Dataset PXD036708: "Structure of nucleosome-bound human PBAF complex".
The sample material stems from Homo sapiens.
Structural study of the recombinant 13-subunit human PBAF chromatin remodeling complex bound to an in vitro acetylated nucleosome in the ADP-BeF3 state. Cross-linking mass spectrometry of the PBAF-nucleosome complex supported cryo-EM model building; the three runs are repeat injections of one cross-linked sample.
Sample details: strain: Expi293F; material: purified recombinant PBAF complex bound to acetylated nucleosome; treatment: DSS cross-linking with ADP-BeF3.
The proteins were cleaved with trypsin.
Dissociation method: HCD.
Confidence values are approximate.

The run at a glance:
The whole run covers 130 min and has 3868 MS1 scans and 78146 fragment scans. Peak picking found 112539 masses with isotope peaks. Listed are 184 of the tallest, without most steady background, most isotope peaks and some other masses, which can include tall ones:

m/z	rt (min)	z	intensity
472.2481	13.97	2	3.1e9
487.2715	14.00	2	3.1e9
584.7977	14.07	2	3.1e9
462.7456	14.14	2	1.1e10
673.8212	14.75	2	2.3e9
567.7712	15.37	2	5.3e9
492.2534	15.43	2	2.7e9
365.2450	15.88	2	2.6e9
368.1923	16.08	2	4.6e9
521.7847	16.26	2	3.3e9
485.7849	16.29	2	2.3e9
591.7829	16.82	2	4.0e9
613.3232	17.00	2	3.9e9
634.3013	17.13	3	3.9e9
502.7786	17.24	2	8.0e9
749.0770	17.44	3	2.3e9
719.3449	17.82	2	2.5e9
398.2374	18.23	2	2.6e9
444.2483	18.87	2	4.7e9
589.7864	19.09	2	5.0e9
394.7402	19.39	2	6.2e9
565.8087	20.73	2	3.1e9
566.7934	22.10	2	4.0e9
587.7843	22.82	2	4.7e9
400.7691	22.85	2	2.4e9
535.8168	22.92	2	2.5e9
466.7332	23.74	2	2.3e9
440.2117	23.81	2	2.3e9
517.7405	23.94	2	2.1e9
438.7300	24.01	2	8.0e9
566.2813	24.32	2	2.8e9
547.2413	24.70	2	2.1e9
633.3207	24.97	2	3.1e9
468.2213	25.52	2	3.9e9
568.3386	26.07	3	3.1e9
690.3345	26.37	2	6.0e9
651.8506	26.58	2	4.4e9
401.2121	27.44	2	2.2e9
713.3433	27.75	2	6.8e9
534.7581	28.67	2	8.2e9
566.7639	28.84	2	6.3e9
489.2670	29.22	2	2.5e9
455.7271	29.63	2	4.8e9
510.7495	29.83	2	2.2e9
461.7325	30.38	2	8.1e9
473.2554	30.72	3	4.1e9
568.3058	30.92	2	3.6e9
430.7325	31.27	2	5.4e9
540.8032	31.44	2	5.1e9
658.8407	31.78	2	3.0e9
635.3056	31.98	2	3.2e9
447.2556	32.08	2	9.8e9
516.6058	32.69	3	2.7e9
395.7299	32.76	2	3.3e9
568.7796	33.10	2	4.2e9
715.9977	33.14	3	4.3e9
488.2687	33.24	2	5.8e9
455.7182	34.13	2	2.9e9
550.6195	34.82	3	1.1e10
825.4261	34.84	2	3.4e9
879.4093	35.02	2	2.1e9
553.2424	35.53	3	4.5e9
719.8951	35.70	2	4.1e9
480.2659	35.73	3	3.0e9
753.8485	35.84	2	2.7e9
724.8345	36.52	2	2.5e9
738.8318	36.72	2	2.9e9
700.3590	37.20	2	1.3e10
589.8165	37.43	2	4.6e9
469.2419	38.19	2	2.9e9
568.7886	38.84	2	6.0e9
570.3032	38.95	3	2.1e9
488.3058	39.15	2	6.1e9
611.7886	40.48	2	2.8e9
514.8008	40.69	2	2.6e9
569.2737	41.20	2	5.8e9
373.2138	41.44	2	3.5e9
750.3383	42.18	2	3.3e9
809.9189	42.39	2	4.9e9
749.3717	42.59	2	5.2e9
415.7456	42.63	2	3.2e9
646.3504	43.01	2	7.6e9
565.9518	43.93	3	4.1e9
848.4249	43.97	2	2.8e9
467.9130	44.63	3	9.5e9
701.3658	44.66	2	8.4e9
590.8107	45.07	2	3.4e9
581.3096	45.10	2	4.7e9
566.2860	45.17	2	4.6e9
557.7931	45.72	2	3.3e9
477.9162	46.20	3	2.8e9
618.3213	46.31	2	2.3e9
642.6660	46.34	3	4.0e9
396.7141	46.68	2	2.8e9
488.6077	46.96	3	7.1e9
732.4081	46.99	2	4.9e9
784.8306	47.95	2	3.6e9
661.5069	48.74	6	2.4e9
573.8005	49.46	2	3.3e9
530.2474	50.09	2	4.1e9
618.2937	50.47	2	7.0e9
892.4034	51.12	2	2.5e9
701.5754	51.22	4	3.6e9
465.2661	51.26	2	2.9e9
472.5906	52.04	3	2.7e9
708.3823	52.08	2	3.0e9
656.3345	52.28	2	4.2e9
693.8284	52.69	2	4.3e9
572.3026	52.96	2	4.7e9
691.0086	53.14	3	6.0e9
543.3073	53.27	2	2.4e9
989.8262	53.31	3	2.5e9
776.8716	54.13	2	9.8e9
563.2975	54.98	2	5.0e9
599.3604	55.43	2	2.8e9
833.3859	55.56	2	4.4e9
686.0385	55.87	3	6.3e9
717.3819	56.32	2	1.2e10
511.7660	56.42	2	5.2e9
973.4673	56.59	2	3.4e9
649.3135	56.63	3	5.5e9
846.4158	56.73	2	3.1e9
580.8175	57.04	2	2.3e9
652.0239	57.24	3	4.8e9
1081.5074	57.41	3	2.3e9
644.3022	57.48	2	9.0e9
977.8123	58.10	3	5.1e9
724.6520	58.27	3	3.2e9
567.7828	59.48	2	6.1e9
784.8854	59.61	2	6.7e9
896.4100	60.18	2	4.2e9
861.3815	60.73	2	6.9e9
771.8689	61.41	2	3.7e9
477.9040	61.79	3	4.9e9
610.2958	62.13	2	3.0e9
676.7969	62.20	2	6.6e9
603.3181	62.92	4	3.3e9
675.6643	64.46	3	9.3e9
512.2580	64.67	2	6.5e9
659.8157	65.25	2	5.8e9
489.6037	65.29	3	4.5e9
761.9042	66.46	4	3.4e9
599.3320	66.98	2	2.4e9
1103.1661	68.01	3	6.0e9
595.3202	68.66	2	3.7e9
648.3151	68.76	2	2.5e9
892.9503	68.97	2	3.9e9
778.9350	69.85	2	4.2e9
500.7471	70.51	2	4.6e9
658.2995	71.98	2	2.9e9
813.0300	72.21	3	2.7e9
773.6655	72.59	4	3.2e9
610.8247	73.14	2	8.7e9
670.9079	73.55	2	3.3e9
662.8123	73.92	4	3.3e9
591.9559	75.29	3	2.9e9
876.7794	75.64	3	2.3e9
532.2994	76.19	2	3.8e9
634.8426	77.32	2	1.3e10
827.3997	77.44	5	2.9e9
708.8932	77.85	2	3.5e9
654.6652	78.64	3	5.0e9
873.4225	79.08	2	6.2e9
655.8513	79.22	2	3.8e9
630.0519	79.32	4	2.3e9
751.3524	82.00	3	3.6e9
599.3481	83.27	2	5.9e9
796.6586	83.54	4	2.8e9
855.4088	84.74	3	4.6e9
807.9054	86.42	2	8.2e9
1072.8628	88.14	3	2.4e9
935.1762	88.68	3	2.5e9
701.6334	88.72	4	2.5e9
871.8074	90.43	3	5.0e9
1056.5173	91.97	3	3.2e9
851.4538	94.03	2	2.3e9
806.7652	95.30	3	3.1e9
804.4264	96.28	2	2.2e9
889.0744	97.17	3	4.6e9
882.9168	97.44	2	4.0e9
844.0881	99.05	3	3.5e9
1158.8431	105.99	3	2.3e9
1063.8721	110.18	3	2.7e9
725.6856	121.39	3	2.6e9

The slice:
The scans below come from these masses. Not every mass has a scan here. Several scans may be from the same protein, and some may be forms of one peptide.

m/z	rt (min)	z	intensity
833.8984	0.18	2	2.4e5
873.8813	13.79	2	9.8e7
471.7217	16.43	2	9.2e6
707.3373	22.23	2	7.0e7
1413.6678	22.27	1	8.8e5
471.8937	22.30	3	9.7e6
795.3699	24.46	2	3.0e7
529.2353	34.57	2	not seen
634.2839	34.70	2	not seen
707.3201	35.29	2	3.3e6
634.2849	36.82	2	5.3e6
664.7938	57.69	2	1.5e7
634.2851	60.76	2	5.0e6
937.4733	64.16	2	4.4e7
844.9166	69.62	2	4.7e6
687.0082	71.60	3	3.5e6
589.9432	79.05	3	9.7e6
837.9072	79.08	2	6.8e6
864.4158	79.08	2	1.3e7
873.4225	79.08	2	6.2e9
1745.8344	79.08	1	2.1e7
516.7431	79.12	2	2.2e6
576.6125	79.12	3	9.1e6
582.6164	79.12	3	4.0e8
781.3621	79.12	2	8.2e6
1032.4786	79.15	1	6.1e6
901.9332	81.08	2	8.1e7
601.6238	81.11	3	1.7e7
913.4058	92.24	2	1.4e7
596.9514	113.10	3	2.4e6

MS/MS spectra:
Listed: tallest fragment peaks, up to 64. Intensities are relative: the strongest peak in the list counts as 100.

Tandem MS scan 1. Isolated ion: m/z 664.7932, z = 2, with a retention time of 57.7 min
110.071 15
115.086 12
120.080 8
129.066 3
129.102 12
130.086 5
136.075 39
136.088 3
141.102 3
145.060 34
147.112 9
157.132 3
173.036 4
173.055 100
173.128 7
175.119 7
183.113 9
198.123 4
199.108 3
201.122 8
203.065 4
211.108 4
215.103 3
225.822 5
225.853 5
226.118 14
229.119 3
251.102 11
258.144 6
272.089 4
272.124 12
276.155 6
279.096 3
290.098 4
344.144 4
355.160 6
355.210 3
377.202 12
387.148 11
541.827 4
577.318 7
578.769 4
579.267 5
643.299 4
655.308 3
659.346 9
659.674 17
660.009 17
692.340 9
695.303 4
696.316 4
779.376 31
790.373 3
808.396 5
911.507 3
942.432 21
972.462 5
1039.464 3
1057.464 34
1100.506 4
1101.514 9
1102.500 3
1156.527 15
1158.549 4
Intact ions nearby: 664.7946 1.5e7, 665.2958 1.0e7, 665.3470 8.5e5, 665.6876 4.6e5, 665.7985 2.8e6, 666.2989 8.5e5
Identified fragments:
- y1, 147.112
- y2, 276.155
- y3, 377.202
- y5, 577.318
- y6, 692.340
- y7, 779.376
- y8, 942.432
- y9, 1057.464
- y10, 1156.527
- y10^2, 578.769
- b1, 173.055
- b2, 272.124
- b3, 387.148
- y1-18, 129.102
- y1-17, 130.086
- y2-18, 258.144
- y9-18, 1039.464
- a1, 145.060
- int SL-28, 173.128
- int SL-18, 183.113
- int SL, 201.122
- int SD, 203.065
- int VD, 215.103
- int YS, 251.102
- int SDS-18, 272.089
- int DY, 279.096
- int SDS, 290.098
- Imm-Y, 136.075
- y10^2+i, 579.267
Peptide candidates:
1. (carb)-EVDYSDSLTEK (very likely)

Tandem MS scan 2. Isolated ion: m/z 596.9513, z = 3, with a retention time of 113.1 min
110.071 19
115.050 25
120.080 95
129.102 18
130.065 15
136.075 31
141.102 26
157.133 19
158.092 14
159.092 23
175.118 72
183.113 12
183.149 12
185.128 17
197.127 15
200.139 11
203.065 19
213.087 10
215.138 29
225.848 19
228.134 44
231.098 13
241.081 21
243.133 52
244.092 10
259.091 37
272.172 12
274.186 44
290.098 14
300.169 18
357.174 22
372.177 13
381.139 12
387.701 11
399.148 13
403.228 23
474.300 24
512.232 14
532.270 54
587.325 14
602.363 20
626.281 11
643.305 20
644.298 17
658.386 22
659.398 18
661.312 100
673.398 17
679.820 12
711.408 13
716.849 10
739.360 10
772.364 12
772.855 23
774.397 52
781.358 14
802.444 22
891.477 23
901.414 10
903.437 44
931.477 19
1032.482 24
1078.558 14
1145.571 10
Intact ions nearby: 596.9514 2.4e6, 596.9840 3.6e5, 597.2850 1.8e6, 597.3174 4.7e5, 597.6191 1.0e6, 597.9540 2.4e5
Identified fragments:
- y1, 175.118
- y2, 274.186
- y3, 403.228
- y4, 532.270
- y5, 661.312
- y6, 774.397
- y6^2, 387.701
- y7, 903.437
- y8, 1032.482
- y9, 1145.571
- y12^2, 716.849
- y13^2, 781.358
- b1, 115.050
- b2, 228.134
- b3, 357.174
- y1-17, 158.092
- y5-18, 643.305
- y13-18^2, 772.364
- y13-17^2, 772.855
- b6-18, 626.281
- b7-18, 739.360
- a2, 200.139
- int TL-18, 197.127
- int TL, 215.138
- int EE-28, 231.098
- int EE-18, 241.081
- int IE, 243.133
- int EE, 259.091
- int IEE, 372.177
Peptide candidates:
1. (carb)-AIEEGTLEEIEEEVR (very likely)

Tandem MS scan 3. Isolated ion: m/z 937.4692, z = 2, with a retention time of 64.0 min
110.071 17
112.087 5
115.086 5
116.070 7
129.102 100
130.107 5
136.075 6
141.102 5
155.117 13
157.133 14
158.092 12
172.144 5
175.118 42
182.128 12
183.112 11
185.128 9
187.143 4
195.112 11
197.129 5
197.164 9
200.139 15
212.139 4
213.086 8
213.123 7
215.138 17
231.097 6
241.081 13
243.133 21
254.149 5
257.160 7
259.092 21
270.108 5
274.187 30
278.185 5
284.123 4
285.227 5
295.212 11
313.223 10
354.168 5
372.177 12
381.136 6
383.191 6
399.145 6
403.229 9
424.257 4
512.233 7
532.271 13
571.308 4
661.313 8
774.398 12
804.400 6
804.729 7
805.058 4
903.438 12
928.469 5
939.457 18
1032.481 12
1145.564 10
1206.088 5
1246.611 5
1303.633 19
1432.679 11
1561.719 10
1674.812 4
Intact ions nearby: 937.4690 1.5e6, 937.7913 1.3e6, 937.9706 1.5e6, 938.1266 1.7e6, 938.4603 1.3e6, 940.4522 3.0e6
Compared with scan 2, the neutral mass is about 85.09 Da heavier. Shared peaks include that scan's y2, y3, y4, y5, y6, y7, y8 and y9. Moved by the same mass: scan 2's b1 to 200.139 (b2 here), b2 to 313.223 (b3 here).
Identified fragments:
- y1, 175.118
- y2, 274.187
- y3, 403.229
- y4, 532.271
- y5, 661.313
- y6, 774.398
- y7, 903.438
- y8, 1032.481
- y9, 1145.564
- y10, 1246.611
- y11, 1303.633
- y12, 1432.679
- y13, 1561.719
- y14, 1674.812
- b2, 200.139
- b3, 313.223
- b5, 571.308
- y1-17, 158.092
- y2-17, 257.160
- b2-18, 182.128
- b2-17, 183.112
- b3-18, 295.212
- b4-18, 424.257
- a2, 172.144
- a3, 285.227
- p-18^2, 928.469
- int AI-28, 157.133
- int AI, 185.128
- int TL-28, 187.143
- int TL-18, 197.129
- int TL, 215.138
- int EE-28, 231.097
- int EE-18, 241.081
- int IE, 243.133
- int EE, 259.092
- int IEE-18, 354.168
- int IEE, 372.177
- Imm-R-17, 112.087
Peptide candidates:
1. KAIEEGTLEEIEEEVR (near certain)

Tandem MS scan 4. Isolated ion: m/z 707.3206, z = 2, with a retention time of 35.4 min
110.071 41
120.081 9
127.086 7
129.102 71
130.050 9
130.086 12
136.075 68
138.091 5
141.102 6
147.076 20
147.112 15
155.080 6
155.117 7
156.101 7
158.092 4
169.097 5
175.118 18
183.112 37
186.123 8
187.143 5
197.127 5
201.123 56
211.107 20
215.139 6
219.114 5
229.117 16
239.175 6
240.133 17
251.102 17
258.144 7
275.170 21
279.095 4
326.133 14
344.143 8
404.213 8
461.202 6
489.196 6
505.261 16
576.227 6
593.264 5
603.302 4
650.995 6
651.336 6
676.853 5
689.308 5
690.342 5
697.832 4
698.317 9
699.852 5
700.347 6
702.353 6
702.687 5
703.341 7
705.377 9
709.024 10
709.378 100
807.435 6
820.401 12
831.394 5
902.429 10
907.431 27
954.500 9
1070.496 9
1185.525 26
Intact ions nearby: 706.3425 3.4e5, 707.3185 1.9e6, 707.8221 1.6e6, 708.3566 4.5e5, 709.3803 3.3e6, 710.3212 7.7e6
Identified fragments:
- y1, 147.076
- y2, 275.170
- y3, 404.213
- y4, 505.261
- y6, 705.377
- y7, 820.401
- y8, 907.431
- y9, 1070.496
- y10, 1185.525
- y10^2, 593.264
- b2, 229.117
- b3, 344.143
- y1-17, 130.050
- y2-17, 258.144
- b2-18, 211.107
- b3-18, 326.133
- b4-18, 489.196
- b5-18, 576.227
- a2, 201.123
- p-18^2, 698.317
- int LT-28, 187.143
- int LT-18, 197.127
- int LT, 215.139
- int YS, 251.102
- int DY, 279.095
- Imm-Y, 136.075
Peptide candidates:
1. EVDYSDSLTEKQ (near certain)

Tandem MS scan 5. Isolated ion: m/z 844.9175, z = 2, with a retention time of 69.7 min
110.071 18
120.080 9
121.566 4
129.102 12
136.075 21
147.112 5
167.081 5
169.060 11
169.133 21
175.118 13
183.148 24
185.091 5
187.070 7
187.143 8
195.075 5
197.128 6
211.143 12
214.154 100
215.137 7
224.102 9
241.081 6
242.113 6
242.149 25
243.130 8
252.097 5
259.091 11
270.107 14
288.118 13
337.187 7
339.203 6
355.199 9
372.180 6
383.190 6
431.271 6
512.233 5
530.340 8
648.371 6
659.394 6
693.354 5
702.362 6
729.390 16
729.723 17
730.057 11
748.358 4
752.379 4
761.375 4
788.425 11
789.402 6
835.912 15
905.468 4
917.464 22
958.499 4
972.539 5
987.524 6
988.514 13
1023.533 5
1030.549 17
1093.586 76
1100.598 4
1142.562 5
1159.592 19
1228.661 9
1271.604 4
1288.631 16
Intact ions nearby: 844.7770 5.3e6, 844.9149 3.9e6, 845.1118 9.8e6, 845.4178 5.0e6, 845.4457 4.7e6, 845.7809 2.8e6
Identified fragments:
- y1, 147.112
- y3, 431.271
- y4, 530.340
- y6, 788.425
- y7, 917.464
- y8, 1030.549
- y9, 1159.592
- y10, 1288.631
- b2, 187.070
- b3, 288.118
- y1-18, 129.102
- y9-17, 1142.562
- y10-17, 1271.604
- b2-18, 169.060
- b3-18, 270.107
- b4-18, 383.190
- b5-18, 512.233
- p-18^2, 835.912
Peptide candidates:
1. EGTLEEIEEEVRQK (near certain)

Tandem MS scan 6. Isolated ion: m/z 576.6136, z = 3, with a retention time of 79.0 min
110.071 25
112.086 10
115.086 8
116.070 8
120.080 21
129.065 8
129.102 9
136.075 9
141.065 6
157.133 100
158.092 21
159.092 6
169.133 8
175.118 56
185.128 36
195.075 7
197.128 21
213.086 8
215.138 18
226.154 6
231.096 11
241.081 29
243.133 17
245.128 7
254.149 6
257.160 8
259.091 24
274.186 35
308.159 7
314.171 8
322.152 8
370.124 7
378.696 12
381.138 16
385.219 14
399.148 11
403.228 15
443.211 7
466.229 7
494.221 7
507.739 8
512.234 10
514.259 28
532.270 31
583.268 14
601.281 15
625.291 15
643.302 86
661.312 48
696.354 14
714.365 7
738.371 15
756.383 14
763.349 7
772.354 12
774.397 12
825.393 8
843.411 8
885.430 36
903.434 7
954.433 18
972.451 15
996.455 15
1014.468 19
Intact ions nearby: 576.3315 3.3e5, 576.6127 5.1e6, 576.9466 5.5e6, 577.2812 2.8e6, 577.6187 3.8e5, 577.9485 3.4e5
Relative to scan 2, the neutral mass is about 61.01 Da lighter. Recurring here: scan 2's y1, y2, y3 and y4.
Identified fragments:
- y1, 175.118
- y2, 274.186
- y3, 403.228
- y4, 532.270
- y5, 643.302
- y5^2, 322.152
- y6, 756.383
- y6^2, 378.696
- y7, 885.430
- y8, 1014.468
- y8^2, 507.739
- y13^2, 772.354
- b2, 185.128
- b3, 314.171
- b4, 443.211
- b6, 601.281
- b7, 714.365
- b8, 843.411
- b9, 972.451
- y1-17, 158.092
- y2-17, 257.160
- y3-18, 385.219
- y4-18, 514.259
- y5-18, 625.291
- y6-18, 738.371
- y8-18, 996.455
- y13-18^2, 763.349
- b6-18, 583.268
- b7-18, 696.354
- b8-18, 825.393
- b9-18, 954.433
- a2, 157.133
- int TL-18, 197.128
- int E(-h2o)E-28, 213.086
- int TL, 215.138
- int EE-28, 231.096
- int E(-h2o)E, 241.081
- int IE, 243.133
- int EE, 259.091
- int E(-h2o)EE, 370.124
- Imm-R-17, 112.086
Peptide candidates:
1. AIEEGTLEEIE(-h2o)EEVR (likely)
2. AIEEGTLEEIEE(-h2o)EVR (long shot)
The doubt is over which residue is modified.

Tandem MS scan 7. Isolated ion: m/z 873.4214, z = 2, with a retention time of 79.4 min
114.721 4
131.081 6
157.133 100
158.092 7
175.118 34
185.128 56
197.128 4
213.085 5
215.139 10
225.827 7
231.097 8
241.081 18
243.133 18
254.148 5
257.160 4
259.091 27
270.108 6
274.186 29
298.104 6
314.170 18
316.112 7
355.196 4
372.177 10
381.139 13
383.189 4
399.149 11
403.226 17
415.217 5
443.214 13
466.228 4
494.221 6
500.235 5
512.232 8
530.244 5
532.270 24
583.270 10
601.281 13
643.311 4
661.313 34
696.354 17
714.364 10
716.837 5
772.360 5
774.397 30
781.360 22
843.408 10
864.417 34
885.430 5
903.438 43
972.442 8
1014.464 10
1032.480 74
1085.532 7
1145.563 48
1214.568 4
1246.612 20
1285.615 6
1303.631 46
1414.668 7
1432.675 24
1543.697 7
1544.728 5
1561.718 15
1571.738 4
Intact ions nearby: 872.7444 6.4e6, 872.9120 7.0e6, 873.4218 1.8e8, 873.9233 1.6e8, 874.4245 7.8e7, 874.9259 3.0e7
Relative to scan 2, this peptide measures about 43.00 Da lighter. Shared peaks include that scan's y4, y5, y6, y7, y8, y9, y12^2 and y13^2. Moved by the same mass: scan 2's b2 to 185.128, b3 to 314.170.
Identified fragments:
- y1, 175.118
- y2, 274.186
- y3, 403.226
- y4, 532.270
- y5, 661.313
- y6, 774.397
- y7, 903.438
- y8, 1032.480
- y9, 1145.563
- y10, 1246.612
- y11, 1303.631
- y12, 1432.675
- y12^2, 716.837
- y13, 1561.718
- y13^2, 781.360
- b2, 185.128
- b3, 314.170
- b4, 443.214
- b5, 500.235
- b6, 601.281
- b7, 714.364
- b8, 843.408
- b9, 972.442
- b10, 1085.532
- b11, 1214.568
- b14, 1571.738
- y1-17, 158.092
- y2-17, 257.160
- y7-18, 885.430
- y8-18, 1014.464
- y11-18, 1285.615
- y12-18, 1414.668
- y13-18, 1543.697
- y13-18^2, 772.360
- b6-18, 583.270
- b7-18, 696.354
- a2, 157.133
- a4, 415.217
- p-18^2, 864.417
- int TL-18, 197.128
- int TL, 215.139
- int EE-28, 231.097
- int EE-18, 241.081
- int IE, 243.133
- int EE, 259.091
- int EEG-18, 298.104
- int EEG, 316.112
- int IEE, 372.177
Peptide candidates:
1. AIEEGTLEEIEEEVR (near certain)

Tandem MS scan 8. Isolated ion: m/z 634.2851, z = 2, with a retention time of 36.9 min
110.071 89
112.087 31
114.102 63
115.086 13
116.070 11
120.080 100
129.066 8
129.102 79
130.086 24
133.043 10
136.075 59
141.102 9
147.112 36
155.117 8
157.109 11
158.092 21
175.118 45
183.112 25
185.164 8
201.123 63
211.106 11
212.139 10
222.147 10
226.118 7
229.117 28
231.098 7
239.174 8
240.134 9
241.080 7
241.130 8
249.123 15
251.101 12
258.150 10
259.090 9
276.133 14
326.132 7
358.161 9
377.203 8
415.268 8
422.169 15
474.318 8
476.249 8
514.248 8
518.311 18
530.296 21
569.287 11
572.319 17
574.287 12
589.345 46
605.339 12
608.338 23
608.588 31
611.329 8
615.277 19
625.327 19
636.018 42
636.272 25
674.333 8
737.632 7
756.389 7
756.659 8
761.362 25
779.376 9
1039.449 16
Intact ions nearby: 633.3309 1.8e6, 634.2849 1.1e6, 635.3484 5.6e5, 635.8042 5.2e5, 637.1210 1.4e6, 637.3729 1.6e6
Identified fragments: -
Peptide candidates: unassigned

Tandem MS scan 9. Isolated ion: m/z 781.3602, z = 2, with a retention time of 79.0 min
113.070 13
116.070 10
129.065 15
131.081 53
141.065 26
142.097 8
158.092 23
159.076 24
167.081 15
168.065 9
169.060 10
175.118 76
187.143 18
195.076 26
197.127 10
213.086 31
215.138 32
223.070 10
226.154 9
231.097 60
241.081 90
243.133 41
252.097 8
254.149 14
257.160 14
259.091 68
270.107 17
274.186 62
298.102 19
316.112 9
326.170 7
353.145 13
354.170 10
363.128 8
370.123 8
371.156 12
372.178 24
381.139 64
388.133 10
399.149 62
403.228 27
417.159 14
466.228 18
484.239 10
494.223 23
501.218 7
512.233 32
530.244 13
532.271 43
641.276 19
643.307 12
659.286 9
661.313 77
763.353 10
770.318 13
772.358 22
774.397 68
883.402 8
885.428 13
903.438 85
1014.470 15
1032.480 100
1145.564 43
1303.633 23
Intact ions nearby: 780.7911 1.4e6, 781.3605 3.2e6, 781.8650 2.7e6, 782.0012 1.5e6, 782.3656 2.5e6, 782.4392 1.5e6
Against scan 7, the neutral mass is about 184.12 Da lighter. The two peak together, so the shorter may have broken off the longer in the ion source. Shared peaks include scan 7's y3, y4, y5, y6, y7, y8, y9 and y11. Moved by the same mass: that scan's b4 to 259.091 (b2 here), b5 to 316.112 (b3 here), b6 to 417.159 (b4 here), b7 to 530.244 (b5 here), b8 to 659.286 (b6 here).
Identified fragments:
- y1, 175.118
- y2, 274.186
- y3, 403.228
- y4, 532.271
- y5, 661.313
- y6, 774.397
- y7, 903.438
- y8, 1032.480
- y9, 1145.564
- y11, 1303.633
- b2, 259.091
- b3, 316.112
- b4, 417.159
- b5, 530.244
- b6, 659.286
- y1-17, 158.092
- y2-17, 257.160
- y5-18, 643.307
- y7-18, 885.428
- y8-18, 1014.470
- b2-18, 241.081
- b3-18, 298.102
- b4-18, 399.149
- b5-18, 512.233
- b6-18, 641.276
- b7-18, 770.318
- b8-18, 883.402
- a2, 231.097
- p-18^2, 772.358
- int GT-28, 131.081
- int GT-18, 141.065
- int GT, 159.076
- int TL-28, 187.143
- int TL-18, 197.127
- int TL, 215.138
- int LE, 243.133
- int EEE-18, 370.123
- int LEE, 372.178
- int EEE, 388.133
- int EEIE, 501.218
Peptide candidates:
1. EEGTLEEIEEEVR (near certain)

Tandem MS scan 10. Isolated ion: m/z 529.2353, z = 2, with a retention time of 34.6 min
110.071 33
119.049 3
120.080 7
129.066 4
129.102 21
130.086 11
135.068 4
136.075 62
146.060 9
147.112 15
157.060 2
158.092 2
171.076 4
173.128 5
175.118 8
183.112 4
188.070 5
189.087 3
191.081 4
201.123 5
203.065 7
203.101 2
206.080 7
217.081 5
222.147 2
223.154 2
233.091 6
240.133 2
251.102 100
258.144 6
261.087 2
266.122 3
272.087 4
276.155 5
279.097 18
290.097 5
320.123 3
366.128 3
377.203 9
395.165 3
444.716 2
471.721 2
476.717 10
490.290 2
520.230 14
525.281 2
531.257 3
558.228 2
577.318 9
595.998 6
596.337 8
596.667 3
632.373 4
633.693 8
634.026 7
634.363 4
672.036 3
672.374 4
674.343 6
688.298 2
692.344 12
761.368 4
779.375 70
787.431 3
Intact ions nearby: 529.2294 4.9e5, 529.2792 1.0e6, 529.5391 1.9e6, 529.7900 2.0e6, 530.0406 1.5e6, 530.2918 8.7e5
Against scan 1, the neutral mass is about 271.12 Da lighter. Shared peaks include scan 1's y1, y2, y3, y5, y6 and y7.
Identified fragments:
- y1, 147.112
- y2, 276.155
- y3, 377.203
- y4, 490.290
- y5, 577.318
- y6, 692.344
- y7, 779.375
- y8^2, 471.721
- b2, 279.097
- b3, 366.128
- y1-18, 129.102
- y1-17, 130.086
- y2-18, 258.144
- y7-18, 761.368
- b2-18, 261.087
- a2, 251.102
- p-18^2, 520.230
- int SL-28, 173.128
- int SL-18, 183.112
- int SL, 201.123
- int SD, 203.065
- int SDS-18, 272.087
- int SDS, 290.097
- Imm-Y, 136.075
Peptide candidates:
1. DYSDSLTEK (near certain)

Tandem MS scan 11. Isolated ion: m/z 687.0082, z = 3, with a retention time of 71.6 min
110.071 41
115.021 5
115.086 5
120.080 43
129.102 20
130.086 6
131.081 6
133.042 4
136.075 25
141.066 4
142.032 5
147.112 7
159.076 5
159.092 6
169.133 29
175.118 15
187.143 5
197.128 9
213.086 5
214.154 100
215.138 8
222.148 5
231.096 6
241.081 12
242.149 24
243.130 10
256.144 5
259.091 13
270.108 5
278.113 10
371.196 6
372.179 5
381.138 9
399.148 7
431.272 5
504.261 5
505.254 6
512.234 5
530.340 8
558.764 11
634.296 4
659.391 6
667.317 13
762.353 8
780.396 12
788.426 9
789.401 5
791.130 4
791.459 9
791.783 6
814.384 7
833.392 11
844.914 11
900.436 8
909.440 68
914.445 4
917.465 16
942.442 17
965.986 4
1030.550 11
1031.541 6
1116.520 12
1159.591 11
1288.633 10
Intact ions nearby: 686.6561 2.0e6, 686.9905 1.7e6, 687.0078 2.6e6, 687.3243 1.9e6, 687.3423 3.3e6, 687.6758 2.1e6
Relative to scan 5, the neutral mass is about 370.18 Da heavier. The peaks in common include that scan's y1, y3, y4, y6, y7, y8, y9 and y10.
Identified fragments:
- y1, 147.112
- y3, 431.272
- y4, 530.340
- y6, 788.426
- y7, 917.465
- y8, 1030.550
- y9, 1159.591
- y10, 1288.633
- y13^2, 780.396
- y14^2, 844.914
- y15^2, 909.440
- y16^2, 965.986
- b2, 242.149
- b3, 371.196
- b8, 900.436
- y1-18, 129.102
- y1-17, 130.086
- a2, 214.154
- int GT-28, 131.081
- int GT-18, 141.066
- int GT, 159.076
- int TL-28, 187.143
- int TL-18, 197.128
- int TL, 215.138
- int EE-28, 231.096
- int EE-18, 241.081
- int EE, 259.091
Peptide candidates:
1. (cam)-AIEEGTLEEIEEEVRQK (likely)

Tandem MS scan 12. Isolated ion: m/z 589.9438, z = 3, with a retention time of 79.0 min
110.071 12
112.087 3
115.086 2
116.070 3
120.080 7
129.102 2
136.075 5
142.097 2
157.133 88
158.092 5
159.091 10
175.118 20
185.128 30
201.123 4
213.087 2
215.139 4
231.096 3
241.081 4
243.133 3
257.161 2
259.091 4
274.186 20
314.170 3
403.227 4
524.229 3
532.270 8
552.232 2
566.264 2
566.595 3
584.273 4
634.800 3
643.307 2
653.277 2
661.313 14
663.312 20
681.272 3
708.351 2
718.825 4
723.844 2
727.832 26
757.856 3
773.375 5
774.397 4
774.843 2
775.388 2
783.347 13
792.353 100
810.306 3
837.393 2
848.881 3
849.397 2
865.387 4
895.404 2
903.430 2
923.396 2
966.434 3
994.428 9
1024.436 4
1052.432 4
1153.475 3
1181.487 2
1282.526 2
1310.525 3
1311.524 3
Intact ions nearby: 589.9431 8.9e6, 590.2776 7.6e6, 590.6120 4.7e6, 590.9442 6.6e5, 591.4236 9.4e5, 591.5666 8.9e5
Against scan 7, this peptide measures about 21.98 Da heavier. Shared peaks include scan 7's b3, y1, y2, y3, y4, y5, y6 and y7. Shifted by that mass, divided by the ion's charge: that scan's b8 to 865.387, b9 to 994.428, y12^2 to 727.832, y13^2 to 792.353.
Identified fragments:
- y1, 175.118
- y2, 274.186
- y3, 403.227
- y4, 532.270
- y5, 661.313
- y6, 774.397
- y7, 903.430
- y9^2, 584.273
- y10^2, 634.800
- y11^2, 663.312
- y12^2, 727.832
- y13^2, 792.353
- y14^3, 566.264
- b2, 185.128
- b3, 314.170
- b8, 865.387
- b9, 994.428
- y1-17, 158.092
- y2-17, 257.161
- y5-18, 643.307
- y12-18^2, 718.825
- y13-18^2, 783.347
- a2, 157.133
- a8, 837.393
- a9, 966.434
- int TL, 215.139
- int EE-28, 231.096
- int EE-18, 241.081
- int IE, 243.133
- int EE, 259.091
- Imm-R-17, 112.087
- y14^3+i, 566.595
Peptide candidates:
1. AIEEGTLEEIEEEVR plus a sodium ion in place of a proton (+21.982 Da), site not determined (very likely)

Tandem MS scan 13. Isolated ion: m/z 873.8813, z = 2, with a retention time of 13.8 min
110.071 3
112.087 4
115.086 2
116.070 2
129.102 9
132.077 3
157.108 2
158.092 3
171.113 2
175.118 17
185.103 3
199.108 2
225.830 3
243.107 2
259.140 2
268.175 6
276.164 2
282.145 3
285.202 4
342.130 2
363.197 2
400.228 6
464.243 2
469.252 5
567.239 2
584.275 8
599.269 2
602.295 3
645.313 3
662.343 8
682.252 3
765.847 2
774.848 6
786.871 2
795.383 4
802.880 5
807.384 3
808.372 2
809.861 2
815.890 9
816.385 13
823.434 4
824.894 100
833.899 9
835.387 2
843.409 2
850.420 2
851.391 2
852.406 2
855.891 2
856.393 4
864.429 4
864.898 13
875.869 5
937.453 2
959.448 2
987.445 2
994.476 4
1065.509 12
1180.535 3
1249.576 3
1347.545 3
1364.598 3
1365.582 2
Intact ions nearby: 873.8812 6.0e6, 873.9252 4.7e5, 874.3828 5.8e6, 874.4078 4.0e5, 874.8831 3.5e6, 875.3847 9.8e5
Identified fragments:
- y1, 175.118
- y2, 276.164
- y3, 363.197
- y4, 464.243
- y6, 662.343
- y8, 850.420
- y9, 937.453
- y10, 994.476
- y11, 1065.509
- y12, 1180.535
- y13, 1347.545
- b2, 285.202
- b3, 400.228
- b5, 682.252
- y1-18, 157.108
- y1-17, 158.092
- y2-17, 259.140
- y6-17, 645.313
- b2-17, 268.175
- b4-98, 469.252
- b5-98, 584.275
- b10-98, 987.445
- p-98^2, 824.894
- int TP-28, 171.113
- int TP, 199.108
- Imm-R-17, 112.087
Peptide candidates:
1. KRDS(ph)DAGSSTPTTSTR (near certain)

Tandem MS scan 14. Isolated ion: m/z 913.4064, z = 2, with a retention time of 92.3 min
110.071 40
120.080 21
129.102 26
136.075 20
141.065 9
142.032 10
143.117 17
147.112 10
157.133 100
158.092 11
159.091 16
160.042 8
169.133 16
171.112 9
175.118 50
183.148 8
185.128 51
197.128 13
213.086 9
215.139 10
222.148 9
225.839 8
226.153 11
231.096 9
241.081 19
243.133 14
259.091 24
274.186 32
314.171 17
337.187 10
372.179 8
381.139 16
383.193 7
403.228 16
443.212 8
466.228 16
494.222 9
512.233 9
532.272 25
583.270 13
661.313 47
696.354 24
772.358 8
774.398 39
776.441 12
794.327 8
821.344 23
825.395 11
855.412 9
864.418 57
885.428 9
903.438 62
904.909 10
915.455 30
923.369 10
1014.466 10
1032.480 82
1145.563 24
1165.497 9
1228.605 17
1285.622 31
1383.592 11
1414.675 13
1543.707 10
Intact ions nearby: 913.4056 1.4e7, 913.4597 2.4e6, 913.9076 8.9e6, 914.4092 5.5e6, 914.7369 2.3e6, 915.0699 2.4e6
Against scan 7, this peptide measures about 79.97 Da heavier. The peaks in common include that scan's y2, y3, y4, y5, y6, y7, y8 and y9. Moved by the same mass, divided by the ion's charge: scan 7's b7 to 794.327, b8 to 923.369, b10 to 1165.497, y11 to 1383.592, y13^2 to 821.344.
Identified fragments:
- y1, 175.118
- y2, 274.186
- y3, 403.228
- y4, 532.272
- y5, 661.313
- y6, 774.398
- y7, 903.438
- y8, 1032.480
- y9, 1145.563
- y11, 1383.592
- y13^2, 821.344
- b2, 185.128
- b3, 314.171
- b4, 443.212
- b7, 794.327
- b8, 923.369
- b10, 1165.497
- y1-17, 158.092
- y7-18, 885.428
- y8-18, 1014.466
- y10-98, 1228.605
- y11-98, 1285.622
- y12-98, 1414.675
- y13-98, 1543.707
- y13-98^2, 772.358
- b6-98, 583.270
- b7-98, 696.354
- b8-98, 825.395
- a2, 157.133
- p-98^2, 864.418
- int IE-28, 215.139
- int EE-28, 231.096
- int EE-18, 241.081
- int IE, 243.133
- int EE, 259.091
Peptide candidates:
1. AIEEGT(ph)LEEIEEEVR (near certain)

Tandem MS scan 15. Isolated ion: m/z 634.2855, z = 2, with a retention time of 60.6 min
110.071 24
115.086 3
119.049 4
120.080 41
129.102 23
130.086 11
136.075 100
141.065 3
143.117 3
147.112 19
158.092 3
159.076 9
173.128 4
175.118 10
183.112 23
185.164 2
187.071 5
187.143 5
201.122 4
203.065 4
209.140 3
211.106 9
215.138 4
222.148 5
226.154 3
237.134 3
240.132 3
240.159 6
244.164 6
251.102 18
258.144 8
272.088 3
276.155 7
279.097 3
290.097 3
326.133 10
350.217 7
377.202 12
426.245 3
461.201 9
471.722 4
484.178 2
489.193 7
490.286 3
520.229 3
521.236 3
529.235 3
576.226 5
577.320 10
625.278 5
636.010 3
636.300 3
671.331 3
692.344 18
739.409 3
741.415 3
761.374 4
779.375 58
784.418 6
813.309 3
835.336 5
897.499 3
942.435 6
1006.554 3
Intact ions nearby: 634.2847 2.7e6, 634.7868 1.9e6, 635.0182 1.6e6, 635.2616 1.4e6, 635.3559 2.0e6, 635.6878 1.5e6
Relative to scan 1, this peptide measures about 61.02 Da lighter. The peaks in common include that scan's y1, y2, y3, y5, y6, y7 and y8. Moved by the same mass: scan 1's b2 to 211.106, b3 to 326.133.
Identified fragments:
- y1, 147.112
- y2, 276.155
- y3, 377.202
- y4, 490.286
- y5, 577.320
- y6, 692.344
- y7, 779.375
- y8, 942.435
- y8^2, 471.722
- y9^2, 529.235
- b2, 211.106
- b3, 326.133
- b4, 489.193
- b5, 576.226
- y1-18, 129.102
- y1-17, 130.086
- y2-18, 258.144
- y9-18^2, 520.229
- a2, 183.112
- a4, 461.201
- p-18^2, 625.278
- int SL-28, 173.128
- int LT-28, 187.143
- int SL, 201.122
- int SD, 203.065
- int LT, 215.138
- int YS, 251.102
- int SDS-18, 272.088
- int DY, 279.097
- int SDS, 290.097
- Imm-Y, 136.075
Peptide candidates:
1. (pyro)-EVDYSDSLTEK (likely)

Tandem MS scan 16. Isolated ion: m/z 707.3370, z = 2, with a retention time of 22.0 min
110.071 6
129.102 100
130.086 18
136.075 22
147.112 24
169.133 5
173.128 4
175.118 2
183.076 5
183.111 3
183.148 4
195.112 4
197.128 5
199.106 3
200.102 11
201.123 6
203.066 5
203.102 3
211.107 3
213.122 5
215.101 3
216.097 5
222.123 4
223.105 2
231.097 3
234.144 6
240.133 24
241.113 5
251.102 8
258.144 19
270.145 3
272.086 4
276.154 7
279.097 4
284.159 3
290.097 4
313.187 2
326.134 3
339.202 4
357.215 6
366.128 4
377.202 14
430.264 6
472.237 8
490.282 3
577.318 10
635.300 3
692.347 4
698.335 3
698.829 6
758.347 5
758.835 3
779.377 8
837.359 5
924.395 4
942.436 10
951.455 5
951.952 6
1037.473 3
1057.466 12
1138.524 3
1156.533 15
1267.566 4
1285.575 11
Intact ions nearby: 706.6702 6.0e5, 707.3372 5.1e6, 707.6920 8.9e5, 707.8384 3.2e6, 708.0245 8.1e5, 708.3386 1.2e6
Relative to scan 10, the neutral mass is about 356.20 Da heavier. The peaks in common include that scan's y1, y2, y3, y4, y5, y6 and y7. Shifted by that mass: that scan's b2 to 635.300 (b5 here).
Identified fragments:
- y1, 147.112
- y2, 276.154
- y3, 377.202
- y4, 490.282
- y5, 577.318
- y6, 692.347
- y7, 779.377
- y8, 942.436
- y9, 1057.466
- y10, 1156.533
- y11, 1285.575
- b2, 258.144
- b3, 357.215
- b4, 472.237
- b5, 635.300
- b7, 837.359
- b8, 924.395
- b9, 1037.473
- b10, 1138.524
- b11, 1267.566
- y1-18, 129.102
- y1-17, 130.086
- b2-18, 240.133
- b3-18, 339.202
- p-18^2, 698.335
- p-17^2, 698.829
- int SL-28, 173.128
- int SL-18, 183.111
- int SL, 201.123
- int SD, 203.066
- int TE-28, 203.102
- int VD, 215.101
- int YS-28, 223.105
- int TE, 231.097
- int YS, 251.102
- int SDS-18, 272.086
- int DY, 279.097
- int SDS, 290.097
- int DYS, 366.128
- Imm-Y, 136.075
Peptide candidates:
1. KEVDYSDSLTEK (near certain)

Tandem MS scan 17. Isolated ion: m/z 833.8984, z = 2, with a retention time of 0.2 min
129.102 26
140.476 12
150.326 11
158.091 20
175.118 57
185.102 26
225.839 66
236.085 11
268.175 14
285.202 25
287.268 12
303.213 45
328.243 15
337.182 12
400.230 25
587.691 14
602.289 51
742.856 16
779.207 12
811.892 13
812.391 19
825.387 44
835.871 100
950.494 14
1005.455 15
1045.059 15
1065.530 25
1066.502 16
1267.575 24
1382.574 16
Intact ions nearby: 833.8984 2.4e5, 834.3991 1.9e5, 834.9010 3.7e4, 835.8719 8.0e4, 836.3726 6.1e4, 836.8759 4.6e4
Relative to scan 13, the neutral mass is about 79.97 Da lighter. Shared peaks include scan 13's b2, b3, y1 and y11. Moved by the same mass: that scan's b5 to 602.289, y13 to 1267.575.
Identified fragments:
- y1, 175.118
- y11, 1065.530
- y13, 1267.575
- b2, 285.202
- b3, 400.230
- b5, 602.289
- b10, 1005.455
- y1-17, 158.091
- b2-17, 268.175
- p-17^2, 825.387
Peptide candidates:
1. KRDSDAGSSTPTTSTR (very likely)

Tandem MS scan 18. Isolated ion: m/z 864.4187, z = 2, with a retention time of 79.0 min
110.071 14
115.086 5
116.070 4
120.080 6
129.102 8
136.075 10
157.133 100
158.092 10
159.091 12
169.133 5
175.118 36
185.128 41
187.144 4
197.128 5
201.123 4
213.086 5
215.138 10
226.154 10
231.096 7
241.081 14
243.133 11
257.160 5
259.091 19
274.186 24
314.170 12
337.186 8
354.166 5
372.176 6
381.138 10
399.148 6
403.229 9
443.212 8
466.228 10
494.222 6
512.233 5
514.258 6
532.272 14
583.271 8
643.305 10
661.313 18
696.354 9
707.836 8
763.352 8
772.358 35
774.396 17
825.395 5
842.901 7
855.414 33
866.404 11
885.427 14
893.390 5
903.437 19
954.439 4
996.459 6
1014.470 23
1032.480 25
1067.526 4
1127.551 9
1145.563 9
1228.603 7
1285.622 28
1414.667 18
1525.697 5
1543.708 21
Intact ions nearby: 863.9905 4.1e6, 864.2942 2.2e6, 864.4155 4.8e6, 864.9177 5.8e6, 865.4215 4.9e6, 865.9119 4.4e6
Compared with scan 7, the neutral mass is about 18.01 Da lighter. Shared peaks include scan 7's y2, y3, y4, y5, y6, y7, y8 and y9. Shifted by that mass: scan 7's b6 to 583.271, b7 to 696.354, b8 to 825.395, b9 to 954.439, b10 to 1067.526.
Identified fragments:
- y1, 175.118
- y2, 274.186
- y3, 403.229
- y4, 532.272
- y5, 661.313
- y6, 774.396
- y7, 903.437
- y8, 1032.480
- y9, 1145.563
- y10, 1228.603
- y11, 1285.622
- y12, 1414.667
- y12^2, 707.836
- y13, 1543.708
- y13^2, 772.358
- b2, 185.128
- b3, 314.170
- b4, 443.212
- b6, 583.271
- b7, 696.354
- b8, 825.395
- b9, 954.439
- b10, 1067.526
- y1-17, 158.092
- y2-17, 257.160
- y4-18, 514.258
- y7-18, 885.427
- y8-18, 1014.470
- y9-18, 1127.551
- y13-18, 1525.697
- y13-18^2, 763.352
- a2, 157.133
- p-18^2, 855.414
- int T(-h2o)L-28, 169.133
- int T(-h2o)L, 197.128
- int IE-28, 215.138
- int EE-28, 231.096
- int EE-18, 241.081
- int IE, 243.133
- int EE, 259.091
- int IEE-18, 354.166
- int IEE, 372.176
- int EEGT(-h2o), 399.148
Peptide candidates:
1. AIEEGT(-h2o)LEEIEEEVR (toss-up)
2. AIEEGTLE(-h2o)EIEEEVR (long shot)
The doubt is over which residue is modified.

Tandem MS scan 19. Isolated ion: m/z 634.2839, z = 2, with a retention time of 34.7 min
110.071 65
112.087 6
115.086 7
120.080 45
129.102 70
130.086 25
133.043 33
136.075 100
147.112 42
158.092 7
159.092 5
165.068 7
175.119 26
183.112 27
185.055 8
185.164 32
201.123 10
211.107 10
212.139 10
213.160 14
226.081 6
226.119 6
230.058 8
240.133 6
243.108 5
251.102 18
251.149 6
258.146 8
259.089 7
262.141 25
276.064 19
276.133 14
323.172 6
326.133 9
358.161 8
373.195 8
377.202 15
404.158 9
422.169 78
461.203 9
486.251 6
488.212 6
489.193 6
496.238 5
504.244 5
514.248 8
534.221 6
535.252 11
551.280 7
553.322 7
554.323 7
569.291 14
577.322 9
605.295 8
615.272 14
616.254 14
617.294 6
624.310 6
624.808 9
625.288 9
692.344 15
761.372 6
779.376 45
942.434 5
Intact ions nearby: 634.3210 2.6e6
Against scan 1, the neutral mass is about 61.02 Da lighter. Shared peaks include that scan's y1, y3, y5, y6, y7 and y8. Shifted by that mass: that scan's b2 to 211.107, b3 to 326.133.
Identified fragments:
- y1, 147.112
- y3, 377.202
- y5, 577.322
- y6, 692.344
- y7, 779.376
- y8, 942.434
- b2, 211.107
- b3, 326.133
- b4, 489.193
- y1-18, 129.102
- y1-17, 130.086
- y2-18, 258.146
- y7-18, 761.372
- a2, 183.112
- a4, 461.203
- Imm-Y, 136.075
Peptide candidates:
1. (pyro)-EVDYSDSLTEK (likely)

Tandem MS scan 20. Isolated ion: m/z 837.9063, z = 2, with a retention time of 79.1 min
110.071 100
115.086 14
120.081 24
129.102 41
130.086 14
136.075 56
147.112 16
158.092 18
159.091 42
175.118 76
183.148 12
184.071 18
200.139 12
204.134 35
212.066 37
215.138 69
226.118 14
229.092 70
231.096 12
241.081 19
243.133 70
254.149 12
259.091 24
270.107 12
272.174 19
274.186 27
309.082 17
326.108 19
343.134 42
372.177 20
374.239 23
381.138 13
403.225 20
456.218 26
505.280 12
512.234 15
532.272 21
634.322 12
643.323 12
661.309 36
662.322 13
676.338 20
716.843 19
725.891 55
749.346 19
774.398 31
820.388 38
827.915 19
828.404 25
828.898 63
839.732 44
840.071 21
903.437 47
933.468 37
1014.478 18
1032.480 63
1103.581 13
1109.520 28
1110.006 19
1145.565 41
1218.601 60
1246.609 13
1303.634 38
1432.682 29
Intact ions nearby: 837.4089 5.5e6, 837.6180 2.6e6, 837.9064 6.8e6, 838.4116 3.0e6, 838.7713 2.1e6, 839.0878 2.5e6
Against scan 7, the neutral mass is about 71.03 Da lighter. Shared peaks include scan 7's y6, y7, y8, y9, y10, y11, y12 and y12^2. Shifted by that mass: that scan's b3 to 243.133 (b2 here), b4 to 372.177 (b3 here), b7 to 643.323 (b6 here).
Identified fragments:
- y1, 175.118
- y2, 274.186
- y3, 403.225
- y4, 532.272
- y5, 661.309
- y6, 774.398
- y7, 903.437
- y8, 1032.480
- y9, 1145.565
- y10, 1246.609
- y11, 1303.634
- y12, 1432.682
- y12^2, 716.843
- b2, 243.133
- b3, 372.177
- b6, 643.323
- y1-17, 158.092
- y8-18, 1014.478
- b5-18, 512.234
- a2, 215.138
- p-18^2, 828.898
Peptide candidates:
1. IEEGTLEEIEEEVR (near certain)

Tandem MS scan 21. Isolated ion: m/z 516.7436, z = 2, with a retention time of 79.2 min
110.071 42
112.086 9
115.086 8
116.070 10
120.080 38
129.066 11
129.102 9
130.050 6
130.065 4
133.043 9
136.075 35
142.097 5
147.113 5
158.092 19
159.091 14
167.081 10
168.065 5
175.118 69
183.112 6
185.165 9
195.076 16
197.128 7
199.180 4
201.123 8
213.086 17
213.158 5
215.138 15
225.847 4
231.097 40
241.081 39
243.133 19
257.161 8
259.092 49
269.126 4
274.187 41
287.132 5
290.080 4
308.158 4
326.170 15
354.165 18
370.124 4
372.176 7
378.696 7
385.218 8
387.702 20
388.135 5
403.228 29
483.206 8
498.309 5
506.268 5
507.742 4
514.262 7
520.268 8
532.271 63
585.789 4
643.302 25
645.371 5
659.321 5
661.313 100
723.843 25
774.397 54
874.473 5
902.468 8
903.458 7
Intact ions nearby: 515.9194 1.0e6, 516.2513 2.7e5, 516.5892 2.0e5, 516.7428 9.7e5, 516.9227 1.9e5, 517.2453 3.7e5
Compared with scan 9, this peptide measures about 529.23 Da lighter. The two peak together, so the shorter may have broken off the longer in the ion source. The peaks in common include scan 9's b2, y1, y2, y3, y4, y5 and y6.
Identified fragments:
- y1, 175.118
- y2, 274.187
- y3, 403.228
- y4, 532.271
- y5, 661.313
- y6, 774.397
- y6^2, 387.702
- b2, 259.092
- b3, 372.176
- y1-17, 158.092
- y2-17, 257.161
- y3-18, 385.218
- y4-18, 514.262
- y5-18, 643.302
- y6-18^2, 378.696
- b2-18, 241.081
- b3-18, 354.165
- b4-18, 483.206
- a2, 231.097
- p-18^2, 507.742
- int EI-28, 215.138
- int EI, 243.133
- int EEE-18, 370.124
- int EEE, 388.135
- Imm-R-17, 112.086
Peptide candidates:
1. EEIEEEVR (near certain)

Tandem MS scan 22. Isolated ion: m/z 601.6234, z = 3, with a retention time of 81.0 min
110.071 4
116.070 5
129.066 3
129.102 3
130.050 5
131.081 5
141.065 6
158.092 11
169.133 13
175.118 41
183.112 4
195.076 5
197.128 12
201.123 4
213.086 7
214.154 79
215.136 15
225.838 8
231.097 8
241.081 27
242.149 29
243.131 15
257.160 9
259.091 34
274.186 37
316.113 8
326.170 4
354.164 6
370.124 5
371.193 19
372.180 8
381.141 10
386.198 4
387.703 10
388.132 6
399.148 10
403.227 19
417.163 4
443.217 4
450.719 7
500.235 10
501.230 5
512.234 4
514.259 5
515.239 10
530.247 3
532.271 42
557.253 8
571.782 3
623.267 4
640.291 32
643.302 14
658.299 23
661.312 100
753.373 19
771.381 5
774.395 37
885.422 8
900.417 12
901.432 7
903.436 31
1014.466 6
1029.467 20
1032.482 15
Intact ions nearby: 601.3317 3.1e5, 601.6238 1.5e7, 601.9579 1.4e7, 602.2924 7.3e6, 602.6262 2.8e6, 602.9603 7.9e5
Against scan 7, this peptide measures about 57.02 Da heavier. Shared peaks include scan 7's y1, y2, y3, y4, y5, y6, y7 and y8. Moved by the same mass: scan 7's b2 to 242.149, b3 to 371.193, b4 to 500.235, b5 to 557.253, b6 to 658.299.
Identified fragments:
- y1, 175.118
- y2, 274.186
- y3, 403.227
- y4, 532.271
- y5, 661.312
- y6, 774.395
- y6^2, 387.703
- y7, 903.436
- y8, 1032.482
- b1, 129.066
- b2, 242.149
- b3, 371.193
- b4, 500.235
- b5, 557.253
- b6, 658.299
- b7, 771.381
- b8, 900.417
- b9, 1029.467
- y1-17, 158.092
- y2-17, 257.160
- y3-17, 386.198
- y4-18, 514.259
- y4-17, 515.239
- y5-18, 643.302
- y7-18, 885.422
- y7-18^2, 443.217
- y8-18, 1014.466
- b6-18, 640.291
- b7-18, 753.373
- a2, 214.154
- int EE-28, 231.097
- int EE-18, 241.081
- int IE, 243.131
- int EE, 259.091
- int EEG, 316.113
- int EEE-18, 370.124
- int EEE, 388.132
- int EEGT, 417.163
Peptide candidates:
1. (cam)-AIEEGTLEEIEEEVR (very likely)

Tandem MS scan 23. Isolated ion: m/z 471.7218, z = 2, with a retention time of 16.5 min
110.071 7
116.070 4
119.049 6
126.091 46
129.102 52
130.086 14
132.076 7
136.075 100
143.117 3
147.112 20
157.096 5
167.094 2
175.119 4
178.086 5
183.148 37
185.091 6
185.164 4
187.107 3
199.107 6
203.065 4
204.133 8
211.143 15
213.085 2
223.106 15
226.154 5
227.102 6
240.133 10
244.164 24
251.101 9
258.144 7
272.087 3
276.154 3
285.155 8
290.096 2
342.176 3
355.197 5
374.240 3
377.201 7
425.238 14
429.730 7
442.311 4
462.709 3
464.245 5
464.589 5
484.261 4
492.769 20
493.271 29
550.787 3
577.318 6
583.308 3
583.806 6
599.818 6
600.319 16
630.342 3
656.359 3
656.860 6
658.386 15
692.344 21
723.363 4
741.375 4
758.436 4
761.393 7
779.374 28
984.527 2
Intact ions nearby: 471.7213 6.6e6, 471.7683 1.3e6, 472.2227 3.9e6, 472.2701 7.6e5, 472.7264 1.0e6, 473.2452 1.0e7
Against scan 10, this peptide measures about 115.03 Da lighter. The peaks in common include scan 10's y1, y2, y3, y5, y6 and y7. Moved by the same mass: that scan's b3 to 251.101 (b2 here).
Identified fragments:
- y1, 147.112
- y2, 276.154
- y3, 377.201
- y5, 577.318
- y6, 692.344
- y7, 779.374
- b2, 251.101
- y1-18, 129.102
- y1-17, 130.086
- y2-18, 258.144
- a2, 223.106
- int SDS-18, 272.087
- int SDS, 290.096
- Imm-Y, 136.075
Peptide candidates:
1. YSDSLTEK (near certain)

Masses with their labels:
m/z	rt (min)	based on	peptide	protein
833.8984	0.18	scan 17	KRDSDAGSSTPTTSTR	SMARCA4
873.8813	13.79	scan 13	KRDS(ph)DAGSSTPTTSTR	SMARCA4
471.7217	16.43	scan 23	YSDSLTEK	SMARCA4
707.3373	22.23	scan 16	KEVDYSDSLTEK	SMARCA4
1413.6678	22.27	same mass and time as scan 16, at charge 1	KEVDYSDSLTEK	SMARCA4
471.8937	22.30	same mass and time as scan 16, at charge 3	KEVDYSDSLTEK	SMARCA4
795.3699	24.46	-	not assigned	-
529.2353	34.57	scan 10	DYSDSLTEK	SMARCA4
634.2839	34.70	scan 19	(pyro)-EVDYSDSLTEK (uncertain)	SMARCA4, if the peptide is right
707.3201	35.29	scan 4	EVDYSDSLTEKQ	SMARCA4
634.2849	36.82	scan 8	not assigned	-
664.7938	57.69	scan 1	(carb)-EVDYSDSLTEK	SMARCA4
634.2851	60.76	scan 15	(pyro)-EVDYSDSLTEK (uncertain)	SMARCA4, if the peptide is right
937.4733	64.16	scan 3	KAIEEGTLEEIEEEVR	SMARCA4
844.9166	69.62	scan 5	EGTLEEIEEEVRQK	SMARCA4
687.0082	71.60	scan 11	(cam)-AIEEGTLEEIEEEVRQK (uncertain)	SMARCA4, if the peptide is right
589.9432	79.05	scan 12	AIEEGTLEEIEEEVR and a sodium ion in place of a proton (+21.982 Da), position not fixed by the fragments	SMARCA4
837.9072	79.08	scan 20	IEEGTLEEIEEEVR	SMARCA4
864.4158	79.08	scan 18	AIEEGT(-h2o)LEEIEEEVR (site uncertain)	SMARCA4
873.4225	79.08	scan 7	AIEEGTLEEIEEEVR	SMARCA4
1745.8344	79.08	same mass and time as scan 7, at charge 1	AIEEGTLEEIEEEVR	SMARCA4
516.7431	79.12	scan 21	EEIEEEVR	SMARCA4 (or a close relative)
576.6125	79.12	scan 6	AIEEGTLEEIE(-h2o)EEVR (uncertain)	SMARCA4, if the peptide is right
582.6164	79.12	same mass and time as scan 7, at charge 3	AIEEGTLEEIEEEVR	SMARCA4
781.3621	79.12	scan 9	EEGTLEEIEEEVR	SMARCA4
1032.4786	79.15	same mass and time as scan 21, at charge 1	EEIEEEVR	SMARCA4 (or a close relative)
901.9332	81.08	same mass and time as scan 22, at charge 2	(cam)-AIEEGTLEEIEEEVR	SMARCA4
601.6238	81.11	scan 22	(cam)-AIEEGTLEEIEEEVR	SMARCA4
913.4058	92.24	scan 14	AIEEGT(ph)LEEIEEEVR	SMARCA4
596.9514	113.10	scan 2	(carb)-AIEEGTLEEIEEEVR	SMARCA4

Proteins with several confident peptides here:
- Scans 1, 2, 3, 4, 5, 7, 9, 10, 12, 13, 14, 16, 17, 18, 20, 21, 22 and 23: 12 peptides of SWI/SNF-related matrix-associated actin-dependent regulator of chromatin subfamily A member 4 (SMARCA4, P51532). These scans cover residues 1375-1387, 1390-1407 and 1414-1429 of its 1647 residues. 1 of the peptides could also come from a close relative. Scans 6, 11, 15 and 19 may belong here too.